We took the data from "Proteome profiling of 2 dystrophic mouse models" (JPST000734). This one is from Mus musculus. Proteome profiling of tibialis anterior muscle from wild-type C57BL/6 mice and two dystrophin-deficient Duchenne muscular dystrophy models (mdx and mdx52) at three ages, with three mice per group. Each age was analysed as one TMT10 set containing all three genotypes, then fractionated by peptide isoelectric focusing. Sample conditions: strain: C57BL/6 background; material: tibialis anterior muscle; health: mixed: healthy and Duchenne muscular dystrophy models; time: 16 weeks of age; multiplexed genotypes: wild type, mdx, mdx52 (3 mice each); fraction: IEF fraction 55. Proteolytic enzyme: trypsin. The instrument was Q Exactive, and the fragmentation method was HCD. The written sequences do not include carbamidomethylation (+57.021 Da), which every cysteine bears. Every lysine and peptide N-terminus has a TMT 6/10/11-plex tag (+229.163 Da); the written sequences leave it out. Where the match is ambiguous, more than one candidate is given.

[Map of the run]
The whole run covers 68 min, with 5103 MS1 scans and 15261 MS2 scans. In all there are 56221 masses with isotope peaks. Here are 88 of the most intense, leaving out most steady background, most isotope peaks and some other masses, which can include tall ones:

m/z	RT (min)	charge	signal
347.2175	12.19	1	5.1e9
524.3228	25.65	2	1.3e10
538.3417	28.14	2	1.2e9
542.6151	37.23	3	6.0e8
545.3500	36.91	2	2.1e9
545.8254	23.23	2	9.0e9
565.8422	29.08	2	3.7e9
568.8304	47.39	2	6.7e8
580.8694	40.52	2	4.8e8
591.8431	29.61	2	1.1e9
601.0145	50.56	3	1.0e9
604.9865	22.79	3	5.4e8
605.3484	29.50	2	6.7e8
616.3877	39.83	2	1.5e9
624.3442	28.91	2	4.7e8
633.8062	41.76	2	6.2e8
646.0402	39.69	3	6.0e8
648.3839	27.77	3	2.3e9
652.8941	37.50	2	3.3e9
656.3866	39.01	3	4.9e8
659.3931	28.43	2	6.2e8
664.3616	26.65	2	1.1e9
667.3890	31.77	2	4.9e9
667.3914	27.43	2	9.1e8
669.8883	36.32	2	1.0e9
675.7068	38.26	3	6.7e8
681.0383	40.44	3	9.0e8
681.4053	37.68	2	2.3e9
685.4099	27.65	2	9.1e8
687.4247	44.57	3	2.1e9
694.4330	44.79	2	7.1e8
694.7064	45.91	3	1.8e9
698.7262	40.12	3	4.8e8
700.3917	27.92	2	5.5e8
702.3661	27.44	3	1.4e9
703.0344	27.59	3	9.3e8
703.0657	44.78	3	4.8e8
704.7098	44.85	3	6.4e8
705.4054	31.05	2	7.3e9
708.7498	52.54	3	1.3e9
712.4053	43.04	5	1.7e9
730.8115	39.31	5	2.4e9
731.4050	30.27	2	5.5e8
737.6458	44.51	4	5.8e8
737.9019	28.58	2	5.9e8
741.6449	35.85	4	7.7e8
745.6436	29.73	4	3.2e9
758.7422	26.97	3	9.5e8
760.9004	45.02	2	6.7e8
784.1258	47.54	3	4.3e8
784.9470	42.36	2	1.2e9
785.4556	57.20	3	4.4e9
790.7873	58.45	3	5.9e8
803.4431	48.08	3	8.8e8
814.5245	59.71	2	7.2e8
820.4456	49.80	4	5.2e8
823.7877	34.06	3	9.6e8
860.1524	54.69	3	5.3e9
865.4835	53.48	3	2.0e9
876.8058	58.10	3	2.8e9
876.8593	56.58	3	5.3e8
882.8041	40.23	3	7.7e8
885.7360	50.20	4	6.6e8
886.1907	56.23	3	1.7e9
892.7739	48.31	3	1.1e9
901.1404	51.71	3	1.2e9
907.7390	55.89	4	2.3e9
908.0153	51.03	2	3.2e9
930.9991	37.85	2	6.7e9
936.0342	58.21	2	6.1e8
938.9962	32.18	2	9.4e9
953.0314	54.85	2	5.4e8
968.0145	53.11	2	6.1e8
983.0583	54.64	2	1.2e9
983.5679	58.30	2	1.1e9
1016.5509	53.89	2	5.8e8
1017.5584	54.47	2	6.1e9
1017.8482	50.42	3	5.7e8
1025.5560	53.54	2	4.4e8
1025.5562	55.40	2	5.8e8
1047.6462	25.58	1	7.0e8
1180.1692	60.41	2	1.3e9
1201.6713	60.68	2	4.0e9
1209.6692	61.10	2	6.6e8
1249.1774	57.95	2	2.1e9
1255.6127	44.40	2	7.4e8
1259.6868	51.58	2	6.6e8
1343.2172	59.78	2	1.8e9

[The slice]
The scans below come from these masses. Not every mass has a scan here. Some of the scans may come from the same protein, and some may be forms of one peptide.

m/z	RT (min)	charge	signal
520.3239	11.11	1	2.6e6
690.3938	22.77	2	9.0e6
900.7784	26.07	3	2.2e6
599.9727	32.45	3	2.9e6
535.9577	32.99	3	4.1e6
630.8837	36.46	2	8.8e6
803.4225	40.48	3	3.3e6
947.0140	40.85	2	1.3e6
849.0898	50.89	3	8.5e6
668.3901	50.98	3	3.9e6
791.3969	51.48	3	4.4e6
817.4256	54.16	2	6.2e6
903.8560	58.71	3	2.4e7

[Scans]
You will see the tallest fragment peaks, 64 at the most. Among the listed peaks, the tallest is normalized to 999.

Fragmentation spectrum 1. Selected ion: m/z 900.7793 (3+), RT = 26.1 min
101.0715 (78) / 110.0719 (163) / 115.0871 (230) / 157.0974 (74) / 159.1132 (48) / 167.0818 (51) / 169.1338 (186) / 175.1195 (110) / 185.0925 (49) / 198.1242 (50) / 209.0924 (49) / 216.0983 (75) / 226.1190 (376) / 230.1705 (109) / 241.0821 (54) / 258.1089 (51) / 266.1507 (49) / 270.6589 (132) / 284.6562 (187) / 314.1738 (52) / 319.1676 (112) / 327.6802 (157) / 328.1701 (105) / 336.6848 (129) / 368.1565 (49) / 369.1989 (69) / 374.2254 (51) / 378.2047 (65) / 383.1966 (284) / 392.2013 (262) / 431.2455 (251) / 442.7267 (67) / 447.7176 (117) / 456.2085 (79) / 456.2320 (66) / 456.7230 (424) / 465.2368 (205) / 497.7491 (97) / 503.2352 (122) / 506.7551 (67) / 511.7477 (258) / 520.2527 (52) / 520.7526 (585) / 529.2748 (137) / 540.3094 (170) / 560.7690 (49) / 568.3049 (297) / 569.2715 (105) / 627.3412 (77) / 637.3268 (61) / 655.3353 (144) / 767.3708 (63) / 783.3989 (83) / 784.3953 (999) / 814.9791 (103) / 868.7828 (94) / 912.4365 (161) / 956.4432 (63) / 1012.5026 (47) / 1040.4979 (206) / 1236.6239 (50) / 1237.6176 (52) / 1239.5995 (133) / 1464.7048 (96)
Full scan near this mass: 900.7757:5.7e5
Annotation: {"y1": 175.1195, "y4": 529.2748, "y7": 784.3953, "y9": 956.4432, "y12": 1239.5995, "y14": 1464.7048, "b2": 374.2254, "b3": 431.2455, "b4": 568.3049, "b4(2+)": 284.6562, "b5": 655.3353, "b5(2+)": 328.1701, "b6": 783.3989, "b6(2+)": 392.2013, "b7": 912.4365, "b7(2+)": 456.7230, "b8": 1040.4979, "b8(2+)": 520.7526, "b10": 1236.6239, "y7-17": 767.3708, "b5-18": 637.3268, "b5-18(2+)": 319.1676, "b6-18(2+)": 383.1966, "b7-18(2+)": 447.7176, "b8-18(2+)": 511.7477, "b9-17(2+)": 560.7690, "a4": 540.3094, "a5": 627.3412, "a8": 1012.5026, "int(VG)": 157.0974, "int(PS-18)": 167.0818, "int(PS)": 185.0925, "int(QP-28)": 198.1242, "int(SQ)": 216.0983, "int(QP)": 226.1190, "int(QE)": 258.1089, "int(PSVGD)": 456.2085, "immonium Q": 101.0715, "immonium H": 110.0719, "tag ion": 230.1705, "b10 iso1": 1237.6176}
Best match: GSGHSQEQPVPQPSVGDPSAPQER (99%)
Source protein: Caskin-2 (Caskin2, Q8VHK1)

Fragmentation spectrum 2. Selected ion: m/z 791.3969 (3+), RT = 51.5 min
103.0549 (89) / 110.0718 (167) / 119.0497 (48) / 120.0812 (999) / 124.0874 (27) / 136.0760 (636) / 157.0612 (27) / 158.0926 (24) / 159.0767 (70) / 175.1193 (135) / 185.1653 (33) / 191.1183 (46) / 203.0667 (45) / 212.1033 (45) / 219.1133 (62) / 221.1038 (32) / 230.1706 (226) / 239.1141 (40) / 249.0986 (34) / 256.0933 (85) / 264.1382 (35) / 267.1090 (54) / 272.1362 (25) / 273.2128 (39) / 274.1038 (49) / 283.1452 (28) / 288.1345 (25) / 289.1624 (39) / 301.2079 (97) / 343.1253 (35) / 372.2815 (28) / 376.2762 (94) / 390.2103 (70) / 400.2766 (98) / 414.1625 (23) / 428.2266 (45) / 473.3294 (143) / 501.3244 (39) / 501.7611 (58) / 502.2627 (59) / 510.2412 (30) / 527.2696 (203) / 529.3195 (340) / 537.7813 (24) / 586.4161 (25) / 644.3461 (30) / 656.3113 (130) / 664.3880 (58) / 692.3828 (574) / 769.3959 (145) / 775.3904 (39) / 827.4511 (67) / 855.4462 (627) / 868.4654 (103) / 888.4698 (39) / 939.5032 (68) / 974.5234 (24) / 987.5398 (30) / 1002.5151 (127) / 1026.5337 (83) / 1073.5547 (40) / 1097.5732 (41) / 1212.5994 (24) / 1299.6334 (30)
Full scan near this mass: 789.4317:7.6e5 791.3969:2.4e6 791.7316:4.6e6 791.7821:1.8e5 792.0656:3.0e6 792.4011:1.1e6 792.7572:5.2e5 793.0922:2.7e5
Annotation: {"y1": 175.1193, "y2": 289.1624, "y3": 390.2103, "y4": 527.2696, "y4(2+)": 264.1382, "y5": 656.3113, "y6": 769.3959, "y7": 868.4654, "y8": 939.5032, "y9": 1026.5337, "y10": 1097.5732, "y11": 1212.5994, "y12": 1299.6334, "b1": 301.2079, "b2": 400.2766, "b3": 529.3195, "b4": 692.3828, "b5": 855.4462, "b6": 1002.5151, "b7": 1073.5547, "y1-17": 158.0926, "y2-17": 272.1362, "y4-17": 510.2412, "a1": 273.2128, "a2": 372.2815, "a3": 501.3244, "a4": 664.3880, "a5": 827.4511, "a6": 974.5234, "int(AS)": 159.0767, "int(FA-28)": 191.1183, "int(SD)": 203.0667, "int(FA)": 219.1133, "int(HT-18)": 221.1038, "int(HT)": 239.1141, "int(EH-18)": 249.0986, "int(ASD-18)": 256.0933, "int(EH)": 267.1090, "int(ASD)": 274.1038, "immonium H": 110.0718, "immonium F": 120.0812, "immonium Y": 136.0760, "tag ion": 230.1706}
Best match: AVEYYFASDASAVIEHTNR (99%)
Source protein: Glutamine--fructose-6-phosphate aminotransferase [isomerizing] 1 (Gfpt1, P47856)

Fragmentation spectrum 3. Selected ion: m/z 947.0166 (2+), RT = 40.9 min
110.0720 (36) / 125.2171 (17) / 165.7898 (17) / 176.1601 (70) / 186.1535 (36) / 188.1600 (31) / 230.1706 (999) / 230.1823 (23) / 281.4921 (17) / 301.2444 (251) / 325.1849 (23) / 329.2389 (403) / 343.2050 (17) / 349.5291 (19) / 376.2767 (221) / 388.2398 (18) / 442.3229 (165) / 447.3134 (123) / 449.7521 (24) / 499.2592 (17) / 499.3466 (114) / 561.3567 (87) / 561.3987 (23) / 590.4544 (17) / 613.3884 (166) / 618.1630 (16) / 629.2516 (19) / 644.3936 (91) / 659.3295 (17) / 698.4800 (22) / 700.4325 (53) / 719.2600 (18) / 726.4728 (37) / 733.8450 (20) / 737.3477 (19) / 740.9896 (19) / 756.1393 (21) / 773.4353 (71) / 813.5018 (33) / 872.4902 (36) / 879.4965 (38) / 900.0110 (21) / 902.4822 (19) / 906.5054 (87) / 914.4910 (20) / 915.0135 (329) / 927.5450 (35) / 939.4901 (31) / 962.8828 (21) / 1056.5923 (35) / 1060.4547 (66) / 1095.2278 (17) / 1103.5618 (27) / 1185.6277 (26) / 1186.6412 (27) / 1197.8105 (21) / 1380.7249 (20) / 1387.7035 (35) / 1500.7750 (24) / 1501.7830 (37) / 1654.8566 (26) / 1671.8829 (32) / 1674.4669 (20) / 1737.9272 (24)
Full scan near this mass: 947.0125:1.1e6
Annotation: {"y1": 376.2767, "y2": 447.3134, "y3": 561.3567, "b1": 329.2389, "b2": 442.3229, "b3": 499.3466, "b4": 613.3884, "b5": 726.4728, "b6": 813.5018, "b7": 927.5450, "b8": 1056.5923, "b9": 1185.6277, "y4-64": 644.3936, "y5-64": 773.4353, "y6-64": 902.4822, "y8-64": 1103.5618, "y11-64": 1387.7035, "a1": 301.2444, "a5": 698.4800, "precursor-64(2+)": 915.0135, "tag ion": 230.1706, "b9 iso1": 1186.6412}
Best match: VLGNLSNEEM(ox)NAK (75%)

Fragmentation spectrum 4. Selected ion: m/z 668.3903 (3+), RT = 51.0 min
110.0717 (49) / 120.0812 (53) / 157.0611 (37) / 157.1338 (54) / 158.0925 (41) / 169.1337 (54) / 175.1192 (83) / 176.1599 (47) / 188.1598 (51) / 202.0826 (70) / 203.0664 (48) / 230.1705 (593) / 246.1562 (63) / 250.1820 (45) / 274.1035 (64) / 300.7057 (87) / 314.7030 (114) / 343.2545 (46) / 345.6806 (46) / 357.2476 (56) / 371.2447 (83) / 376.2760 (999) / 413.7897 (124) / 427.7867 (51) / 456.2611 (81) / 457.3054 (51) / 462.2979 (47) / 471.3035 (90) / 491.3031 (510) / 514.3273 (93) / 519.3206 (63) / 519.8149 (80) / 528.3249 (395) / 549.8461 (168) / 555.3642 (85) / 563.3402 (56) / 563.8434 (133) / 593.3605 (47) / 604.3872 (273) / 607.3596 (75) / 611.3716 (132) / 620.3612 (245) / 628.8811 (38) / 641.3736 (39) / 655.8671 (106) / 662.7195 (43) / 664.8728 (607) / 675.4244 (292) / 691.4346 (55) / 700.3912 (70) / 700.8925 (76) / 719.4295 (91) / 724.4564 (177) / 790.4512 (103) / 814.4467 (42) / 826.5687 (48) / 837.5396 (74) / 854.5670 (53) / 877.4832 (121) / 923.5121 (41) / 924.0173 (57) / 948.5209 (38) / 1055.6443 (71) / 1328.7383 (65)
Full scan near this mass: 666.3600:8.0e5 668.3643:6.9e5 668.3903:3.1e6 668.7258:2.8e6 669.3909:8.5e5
Annotation: {"y1": 376.2760, "y2": 491.3031, "y2(2+)": 246.1562, "y3": 604.3872, "y4": 675.4244, "y5": 790.4512, "y6": 877.4832, "y7": 948.5209, "b1": 343.2545, "b2(2+)": 250.1820, "b3(2+)": 314.7030, "b4(2+)": 371.2447, "b5": 854.5670, "b5(2+)": 427.7867, "b6(2+)": 471.3035, "b7": 1055.6443, "b7(2+)": 528.3249, "b8(2+)": 563.8434, "b9(2+)": 607.3596, "b10": 1328.7383, "b10(2+)": 664.8728, "b11(2+)": 700.3912, "b13(2+)": 814.4467, "b3-17": 611.3716, "b4-17": 724.4564, "b5-17": 837.5396, "b6-18(2+)": 462.2979, "b7-18(2+)": 519.3206, "b7-17(2+)": 519.8149, "b10-18(2+)": 655.8671, "a5": 826.5687, "precursor-17(3+)": 662.7195, "int(SN)": 202.0826, "int(SD)": 203.0664, "int(ASD)": 274.1035, "tag ion": 230.1705, "b11(2+) iso1": 700.8925}
Best match: LRELISNASDALDK (99%)
Source protein: Heat shock protein HSP 90-beta (Hsp90ab1, P11499) (or a close relative)

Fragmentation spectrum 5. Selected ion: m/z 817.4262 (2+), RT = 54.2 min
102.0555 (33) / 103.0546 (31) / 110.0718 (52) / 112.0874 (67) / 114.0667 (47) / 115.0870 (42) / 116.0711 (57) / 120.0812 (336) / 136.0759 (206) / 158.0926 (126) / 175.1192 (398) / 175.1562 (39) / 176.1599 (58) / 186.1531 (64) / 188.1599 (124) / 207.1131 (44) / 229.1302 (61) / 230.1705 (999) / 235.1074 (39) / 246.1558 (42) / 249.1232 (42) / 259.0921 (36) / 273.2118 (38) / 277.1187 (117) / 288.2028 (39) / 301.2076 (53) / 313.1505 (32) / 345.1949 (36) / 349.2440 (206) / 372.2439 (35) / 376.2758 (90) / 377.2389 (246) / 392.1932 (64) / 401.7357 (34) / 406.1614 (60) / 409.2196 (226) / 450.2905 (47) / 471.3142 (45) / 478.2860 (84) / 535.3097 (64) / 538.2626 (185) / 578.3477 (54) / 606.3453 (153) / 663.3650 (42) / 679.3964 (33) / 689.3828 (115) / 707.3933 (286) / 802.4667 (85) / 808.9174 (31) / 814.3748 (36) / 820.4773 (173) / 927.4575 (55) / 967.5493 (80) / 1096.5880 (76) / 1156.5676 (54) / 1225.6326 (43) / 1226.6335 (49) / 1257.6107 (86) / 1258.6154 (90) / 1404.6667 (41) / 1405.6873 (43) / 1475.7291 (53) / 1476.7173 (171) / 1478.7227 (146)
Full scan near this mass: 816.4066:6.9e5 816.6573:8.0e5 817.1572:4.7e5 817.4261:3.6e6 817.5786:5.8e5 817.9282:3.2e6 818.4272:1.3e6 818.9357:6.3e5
Annotation: {"y1": 175.1192, "y2": 246.1558, "y3": 409.2196, "y4": 538.2626, "y6": 814.3748, "y7": 927.4575, "y10": 1156.5676, "y11": 1257.6107, "b1": 377.2389, "b2": 478.2860, "b3": 535.3097, "b4": 606.3453, "b5": 707.3933, "b6": 820.4773, "b7": 967.5493, "b8": 1096.5880, "b9": 1225.6326, "y1-17": 158.0926, "y2-17": 229.1302, "y3-17": 392.1932, "b5-18": 689.3828, "b6-18": 802.4667, "a1": 349.2440, "a2": 450.2905, "a4": 578.3477, "a5": 679.3964, "precursor-17(2+)": 808.9174, "int(YA-28)": 207.1131, "int(YA)": 235.1074, "int(FE-28)": 249.1232, "int(EE)": 259.0921, "int(FE)": 277.1187, "int(FEE)": 406.1614, "immonium E": 102.0555, "immonium R-17": 112.0874, "immonium F": 120.0812, "immonium Y": 136.0759, "tag ion": 230.1705, "b9 iso1": 1226.6335, "y11 iso1": 1258.6154}
Best match: FTGATIFEEYAR (99%)
Source protein: ER degradation-enhancing alpha-mannosidase-like protein 3 (Edem3, Q2HXL6)

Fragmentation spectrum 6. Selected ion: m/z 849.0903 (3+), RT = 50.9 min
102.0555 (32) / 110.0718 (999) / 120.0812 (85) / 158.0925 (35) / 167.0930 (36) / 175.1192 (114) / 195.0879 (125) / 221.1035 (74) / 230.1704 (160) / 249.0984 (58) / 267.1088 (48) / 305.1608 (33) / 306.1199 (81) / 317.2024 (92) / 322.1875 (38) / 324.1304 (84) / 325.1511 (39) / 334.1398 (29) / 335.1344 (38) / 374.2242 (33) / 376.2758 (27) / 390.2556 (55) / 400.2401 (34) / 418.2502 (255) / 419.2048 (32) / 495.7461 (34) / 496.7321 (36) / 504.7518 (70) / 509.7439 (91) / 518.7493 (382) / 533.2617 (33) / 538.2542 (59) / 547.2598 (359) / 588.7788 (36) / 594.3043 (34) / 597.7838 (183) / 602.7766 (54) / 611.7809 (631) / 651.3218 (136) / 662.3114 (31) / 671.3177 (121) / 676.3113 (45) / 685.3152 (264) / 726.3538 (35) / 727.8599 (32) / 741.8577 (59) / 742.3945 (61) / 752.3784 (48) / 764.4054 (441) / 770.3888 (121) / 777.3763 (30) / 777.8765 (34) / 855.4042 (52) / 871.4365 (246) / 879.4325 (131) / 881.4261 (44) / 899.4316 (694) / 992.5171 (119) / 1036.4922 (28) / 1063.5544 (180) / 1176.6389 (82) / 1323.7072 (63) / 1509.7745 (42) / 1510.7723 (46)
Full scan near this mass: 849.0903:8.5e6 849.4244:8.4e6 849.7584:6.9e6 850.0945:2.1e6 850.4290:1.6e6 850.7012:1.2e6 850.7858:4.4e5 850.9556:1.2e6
Annotation: {"y1": 175.1192, "y2": 322.1875, "y5": 594.3043, "y6": 651.3218, "y7": 764.4054, "y8": 879.4325, "y9": 992.5171, "y10": 1063.5544, "y11": 1176.6389, "y12": 1323.7072, "y14": 1509.7745, "b1": 317.2024, "b2": 418.2502, "b6": 770.3888, "b7": 899.4316, "b8": 1036.4922, "b8(2+)": 518.7493, "b9(2+)": 547.2598, "b10(2+)": 611.7809, "b11(2+)": 685.3152, "b12(2+)": 741.8577, "b13(2+)": 777.3763, "y1-17": 158.0925, "y2-17": 305.1608, "y3-17": 419.2048, "b2-18": 400.2401, "b6-18": 752.3784, "b7-18": 881.4261, "b8-18(2+)": 509.7439, "b9-18(2+)": 538.2542, "b10-18(2+)": 602.7766, "b11-18(2+)": 676.3113, "a2": 390.2556, "a6": 742.3945, "a7": 871.4365, "int(HG-28)": 167.0930, "int(HG)": 195.0879, "int(EH-18)": 249.0984, "int(EH)": 267.1088, "int(EHG-18)": 306.1199, "int(EHG)": 324.1304, "int(GEF)": 334.1398, "immonium E": 102.0555, "immonium H": 110.0718, "immonium F": 120.0812, "tag ion": 230.1704, "b13(2+) iso1": 777.8765, "y14 iso1": 1510.7723}
Best match: STPD(-h2o)GTEHGEFLALDLGGTNFR (70%); else STPDGT(-h2o)EHGEFLALDLGGTNFR (20%)
Source protein: Hexokinase-2 (Hk2, O08528)

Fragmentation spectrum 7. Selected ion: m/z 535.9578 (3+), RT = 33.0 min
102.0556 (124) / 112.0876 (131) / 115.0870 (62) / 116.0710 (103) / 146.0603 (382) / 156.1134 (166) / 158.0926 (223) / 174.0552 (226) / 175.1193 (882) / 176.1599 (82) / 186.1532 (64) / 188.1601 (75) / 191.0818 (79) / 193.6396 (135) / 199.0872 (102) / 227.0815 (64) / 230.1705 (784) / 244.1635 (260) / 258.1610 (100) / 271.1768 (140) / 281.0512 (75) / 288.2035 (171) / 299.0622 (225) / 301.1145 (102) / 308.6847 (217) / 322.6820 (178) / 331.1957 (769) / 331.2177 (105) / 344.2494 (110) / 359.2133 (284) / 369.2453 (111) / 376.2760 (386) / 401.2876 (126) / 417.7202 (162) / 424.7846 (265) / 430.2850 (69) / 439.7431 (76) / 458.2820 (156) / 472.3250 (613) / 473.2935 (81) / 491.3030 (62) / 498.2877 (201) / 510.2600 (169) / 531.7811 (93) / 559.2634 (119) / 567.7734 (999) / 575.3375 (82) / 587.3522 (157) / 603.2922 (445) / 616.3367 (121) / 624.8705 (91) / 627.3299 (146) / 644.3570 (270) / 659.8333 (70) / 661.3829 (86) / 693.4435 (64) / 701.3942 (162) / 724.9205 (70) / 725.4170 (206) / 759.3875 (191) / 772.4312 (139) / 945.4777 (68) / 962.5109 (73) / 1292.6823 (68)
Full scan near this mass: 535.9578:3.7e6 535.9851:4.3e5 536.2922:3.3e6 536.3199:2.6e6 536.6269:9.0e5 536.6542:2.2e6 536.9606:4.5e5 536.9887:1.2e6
Annotation: {"y1": 175.1193, "y2": 288.2035, "y3": 401.2876, "y4": 472.3250, "y5": 587.3522, "y6": 701.3942, "y7": 772.4312, "y8": 962.5109, "b1(2+)": 193.6396, "b2(2+)": 258.1610, "b3": 644.3570, "b3(2+)": 322.6820, "b4(2+)": 417.7202, "b6(2+)": 510.2600, "b7(2+)": 567.7734, "b8(2+)": 603.2922, "b9(2+)": 659.8333, "y1-17": 158.0926, "y2-17": 271.1768, "y8-17": 945.4777, "b2-17": 498.2877, "b3-17": 627.3299, "b7-17(2+)": 559.2634, "int(AND)": 301.1145, "immonium E": 102.0556, "immonium R-17": 112.0876, "tag ion": 230.1705}
Best match: REEW(kyn)ANDALLR (90%)
Source protein: Ecto-ADP-ribosyltransferase 3 (Art3, Q8R2G4)

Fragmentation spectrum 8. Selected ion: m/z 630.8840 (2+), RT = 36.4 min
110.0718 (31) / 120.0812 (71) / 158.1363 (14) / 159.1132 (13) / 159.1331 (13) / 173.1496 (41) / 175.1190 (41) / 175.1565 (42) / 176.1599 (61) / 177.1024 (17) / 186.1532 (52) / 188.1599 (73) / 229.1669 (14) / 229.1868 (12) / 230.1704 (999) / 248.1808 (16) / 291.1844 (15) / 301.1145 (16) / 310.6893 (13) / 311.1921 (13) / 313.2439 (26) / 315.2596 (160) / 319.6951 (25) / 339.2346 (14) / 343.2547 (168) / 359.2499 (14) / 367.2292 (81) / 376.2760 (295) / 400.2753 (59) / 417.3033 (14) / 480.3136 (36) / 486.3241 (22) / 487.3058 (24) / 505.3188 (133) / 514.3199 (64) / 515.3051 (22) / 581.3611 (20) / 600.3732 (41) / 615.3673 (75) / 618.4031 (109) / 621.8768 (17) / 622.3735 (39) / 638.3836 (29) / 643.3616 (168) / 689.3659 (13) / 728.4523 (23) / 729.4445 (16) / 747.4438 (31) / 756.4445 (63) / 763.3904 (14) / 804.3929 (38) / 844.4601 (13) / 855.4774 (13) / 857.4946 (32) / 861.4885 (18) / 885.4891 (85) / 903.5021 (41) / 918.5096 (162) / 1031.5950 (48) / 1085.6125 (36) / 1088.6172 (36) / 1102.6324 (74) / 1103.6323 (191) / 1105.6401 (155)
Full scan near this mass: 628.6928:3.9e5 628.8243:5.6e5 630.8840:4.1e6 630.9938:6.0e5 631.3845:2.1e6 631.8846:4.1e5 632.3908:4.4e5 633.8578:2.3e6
Annotation: {"y1": 376.2760, "y2": 505.3188, "y3": 618.4031, "y4": 747.4438, "y5": 861.4885, "y6": 918.5096, "b1": 343.2547, "b2": 400.2753, "b3": 514.3199, "b4": 643.3616, "b5": 756.4445, "b6": 885.4891, "y1-17": 359.2499, "y2-18": 487.3058, "y5-17": 844.4601, "a1": 315.2596, "a3": 486.3241, "a4": 615.3673, "a5": 728.4523, "a6": 857.4946, "precursor-18(2+)": 621.8768, "precursor-17(2+)": 622.3735, "int(GNE)": 301.1145, "tag ion": 230.1704}
Best match: IGNELEK (99%)
Source protein: Tight junction protein 2 (Tjp2, Q9Z0U1)

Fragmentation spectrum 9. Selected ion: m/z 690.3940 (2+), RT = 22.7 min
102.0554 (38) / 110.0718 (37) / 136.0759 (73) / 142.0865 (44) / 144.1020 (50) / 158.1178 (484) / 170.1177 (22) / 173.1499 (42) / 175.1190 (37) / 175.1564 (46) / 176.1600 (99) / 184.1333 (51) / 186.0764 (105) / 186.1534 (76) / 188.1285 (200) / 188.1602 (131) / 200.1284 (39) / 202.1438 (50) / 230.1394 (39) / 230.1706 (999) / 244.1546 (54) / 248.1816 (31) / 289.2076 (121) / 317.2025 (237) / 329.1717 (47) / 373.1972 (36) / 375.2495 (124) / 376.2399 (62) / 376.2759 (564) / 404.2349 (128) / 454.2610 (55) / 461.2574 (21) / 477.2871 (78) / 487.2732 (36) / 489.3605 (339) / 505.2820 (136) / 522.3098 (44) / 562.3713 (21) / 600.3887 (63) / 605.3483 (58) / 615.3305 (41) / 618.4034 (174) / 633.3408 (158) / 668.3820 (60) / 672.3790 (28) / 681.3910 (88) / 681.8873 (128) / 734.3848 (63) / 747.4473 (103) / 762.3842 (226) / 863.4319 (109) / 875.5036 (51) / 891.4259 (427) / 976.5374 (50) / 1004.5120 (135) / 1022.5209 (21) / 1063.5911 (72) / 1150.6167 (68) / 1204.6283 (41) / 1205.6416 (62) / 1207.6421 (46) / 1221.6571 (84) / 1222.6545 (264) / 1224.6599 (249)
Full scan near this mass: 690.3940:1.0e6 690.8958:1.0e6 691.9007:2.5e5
Annotation: {"y1": 376.2759, "y2": 489.3605, "y3": 618.4034, "y4": 747.4473, "y5": 875.5036, "y7": 1063.5911, "b1": 317.2025, "b2": 404.2349, "b3": 505.2820, "b4": 633.3408, "b5": 762.3842, "b6": 891.4259, "b7": 1004.5120, "y3-18": 600.3887, "b3-18": 487.2732, "b4-18": 615.3305, "a1": 289.2076, "a2": 376.2399, "a3": 477.2871, "a4": 605.3483, "a5": 734.3848, "a6": 863.4319, "precursor-18(2+)": 681.3910, "immonium E": 102.0554, "tag ion": 230.1706, "precursor-18(2+) iso1": 681.8873}
Best match: SSTQEEIK (99%)
Source protein: Cofilin-2 (Cfl2, P45591)

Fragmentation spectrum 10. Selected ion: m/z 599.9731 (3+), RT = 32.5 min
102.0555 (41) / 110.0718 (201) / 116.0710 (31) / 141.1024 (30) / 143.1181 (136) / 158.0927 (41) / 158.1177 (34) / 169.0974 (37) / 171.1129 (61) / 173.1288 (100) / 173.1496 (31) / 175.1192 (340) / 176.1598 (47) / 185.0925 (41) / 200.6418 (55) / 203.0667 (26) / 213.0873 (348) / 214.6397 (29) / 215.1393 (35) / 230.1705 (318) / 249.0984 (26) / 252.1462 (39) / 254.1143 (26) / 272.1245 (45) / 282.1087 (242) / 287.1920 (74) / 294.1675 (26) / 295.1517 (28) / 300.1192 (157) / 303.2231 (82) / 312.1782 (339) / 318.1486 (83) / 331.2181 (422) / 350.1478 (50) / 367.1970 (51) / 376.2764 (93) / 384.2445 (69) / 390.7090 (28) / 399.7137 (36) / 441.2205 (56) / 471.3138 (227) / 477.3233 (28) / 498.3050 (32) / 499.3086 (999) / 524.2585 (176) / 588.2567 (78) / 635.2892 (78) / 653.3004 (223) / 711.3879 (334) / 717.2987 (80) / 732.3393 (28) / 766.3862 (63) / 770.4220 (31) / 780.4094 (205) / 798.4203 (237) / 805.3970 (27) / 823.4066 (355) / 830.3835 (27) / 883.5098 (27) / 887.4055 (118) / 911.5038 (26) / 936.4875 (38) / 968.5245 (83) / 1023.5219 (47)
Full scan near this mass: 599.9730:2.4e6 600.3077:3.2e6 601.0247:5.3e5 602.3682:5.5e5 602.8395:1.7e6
Annotation: {"y1": 175.1192, "y2": 312.1782, "y3": 441.2205, "y4": 588.2567, "y5": 717.2987, "y6": 830.3835, "y7": 887.4055, "b1": 331.2181, "b3": 499.3086, "b5": 711.3879, "b6": 798.4203, "b7": 911.5038, "b8": 968.5245, "y1-17": 158.0927, "y2-18": 294.1675, "y2-17": 295.1517, "y4-64": 524.2585, "y5-64": 653.3004, "y5-18(2+)": 350.1478, "y6-64": 766.3862, "y7-64": 823.4066, "y8-64": 936.4875, "y9-64": 1023.5219, "b6-18": 780.4094, "a1": 303.2231, "a3": 471.3138, "a6": 770.4220, "a7": 883.5098, "int(PA-28)": 141.1024, "int(LG-28)": 143.1181, "int(PA)": 169.0974, "int(LG)": 171.1129, "int(PD-28)": 185.0925, "int(DS)": 203.0667, "int(PD)": 213.0873, "int(PDS-18)": 282.1087, "int(PDS)": 300.1192, "immonium E": 102.0555, "immonium H": 110.0718, "tag ion": 230.1705}
Best match: TPAPDSLGLEM(ox)EHR (99%)
Source protein: Protein prenyltransferase alpha subunit repeat containing 1 (Ptar1, A0A494B9V8)

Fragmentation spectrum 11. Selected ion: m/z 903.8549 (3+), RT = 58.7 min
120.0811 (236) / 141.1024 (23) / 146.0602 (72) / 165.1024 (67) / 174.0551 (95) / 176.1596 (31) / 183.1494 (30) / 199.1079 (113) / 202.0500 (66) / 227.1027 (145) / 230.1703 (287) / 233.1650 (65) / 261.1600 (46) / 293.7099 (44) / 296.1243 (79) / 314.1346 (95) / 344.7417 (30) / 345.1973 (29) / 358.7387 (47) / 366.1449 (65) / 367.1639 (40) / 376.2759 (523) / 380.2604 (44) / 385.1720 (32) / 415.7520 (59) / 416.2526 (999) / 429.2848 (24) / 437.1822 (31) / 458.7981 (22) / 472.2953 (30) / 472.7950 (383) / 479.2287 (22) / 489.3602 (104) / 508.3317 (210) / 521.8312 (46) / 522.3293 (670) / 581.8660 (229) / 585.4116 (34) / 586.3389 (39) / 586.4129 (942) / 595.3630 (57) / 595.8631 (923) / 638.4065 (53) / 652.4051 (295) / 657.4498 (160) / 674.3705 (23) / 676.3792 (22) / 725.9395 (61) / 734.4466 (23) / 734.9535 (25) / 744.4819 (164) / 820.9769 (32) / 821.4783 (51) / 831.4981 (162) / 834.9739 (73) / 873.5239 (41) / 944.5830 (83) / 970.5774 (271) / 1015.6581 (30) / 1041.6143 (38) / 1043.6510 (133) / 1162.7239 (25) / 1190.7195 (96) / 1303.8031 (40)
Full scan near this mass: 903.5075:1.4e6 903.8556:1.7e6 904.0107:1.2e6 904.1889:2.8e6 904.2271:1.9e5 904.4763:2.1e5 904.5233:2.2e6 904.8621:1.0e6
Annotation: {"y1": 376.2759, "y2": 489.3602, "y3": 586.4129, "y3(2+)": 293.7099, "y4": 657.4498, "y5": 744.4819, "y6": 873.5239, "y7": 970.5774, "y8": 1041.6143, "b2(2+)": 358.7387, "b3": 831.4981, "b3(2+)": 416.2526, "b4": 944.5830, "b4(2+)": 472.7950, "b5": 1043.6510, "b5(2+)": 522.3293, "b6": 1190.7195, "b6(2+)": 595.8631, "b7": 1303.8031, "b7(2+)": 652.4051, "b8(2+)": 725.9395, "b9(2+)": 834.9739, "a5": 1015.6581, "a6": 1162.7239, "int(PE-28)": 199.1079, "int(PE)": 227.1027, "int(FI-28)": 233.1650, "int(FI)": 261.1600, "int(PES-18)": 296.1243, "int(PES)": 314.1346, "int(FW(diox))": 366.1449, "int(APES)": 385.1720, "int(FW(diox)A)": 437.1822, "int(IFW(diox))": 479.2287, "immonium F": 120.0811, "tag ion": 230.1703}
Best match: KEDLVFIFW(diox)APESAPLK (90%)
Source protein: Cofilin-2 (Cfl2, P45591)

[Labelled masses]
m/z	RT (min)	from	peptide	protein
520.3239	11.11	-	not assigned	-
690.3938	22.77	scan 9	SSTQEEIK	Cfl2
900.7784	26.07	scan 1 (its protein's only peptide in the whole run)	GSGHSQEQPVPQPSVGDPSAPQER	Caskin2 (rests on one peptide)
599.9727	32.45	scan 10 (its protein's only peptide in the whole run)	TPAPDSLGLEM(ox)EHR	Ptar1 (rests on one peptide)
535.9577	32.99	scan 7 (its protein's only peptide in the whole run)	REEW(kyn)ANDALLR	Art3 (rests on one peptide)
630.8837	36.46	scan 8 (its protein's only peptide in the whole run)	IGNELEK	Tjp2 (rests on one peptide)
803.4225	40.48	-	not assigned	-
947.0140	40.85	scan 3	VLGNLSNEEM(ox)NAK (uncertain)	-
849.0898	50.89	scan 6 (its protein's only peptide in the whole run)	STPD(-h2o)GTEHGEFLALDLGGTNFR (site uncertain)	Hk2 (rests on one peptide)
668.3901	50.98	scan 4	LRELISNASDALDK	Hsp90ab1 (or a close relative)
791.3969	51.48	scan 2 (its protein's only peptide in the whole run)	AVEYYFASDASAVIEHTNR	Gfpt1 (rests on one peptide)
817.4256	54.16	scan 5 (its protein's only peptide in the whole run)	FTGATIFEEYAR	Edem3 (rests on one peptide)
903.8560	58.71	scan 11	KEDLVFIFW(diox)APESAPLK	Cfl2

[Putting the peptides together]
- Scans 9 and 11: 2 peptides of Cofilin-2 (Cfl2, P45591). These scans cover residues 23-30 and 96-112 of its 166 residues.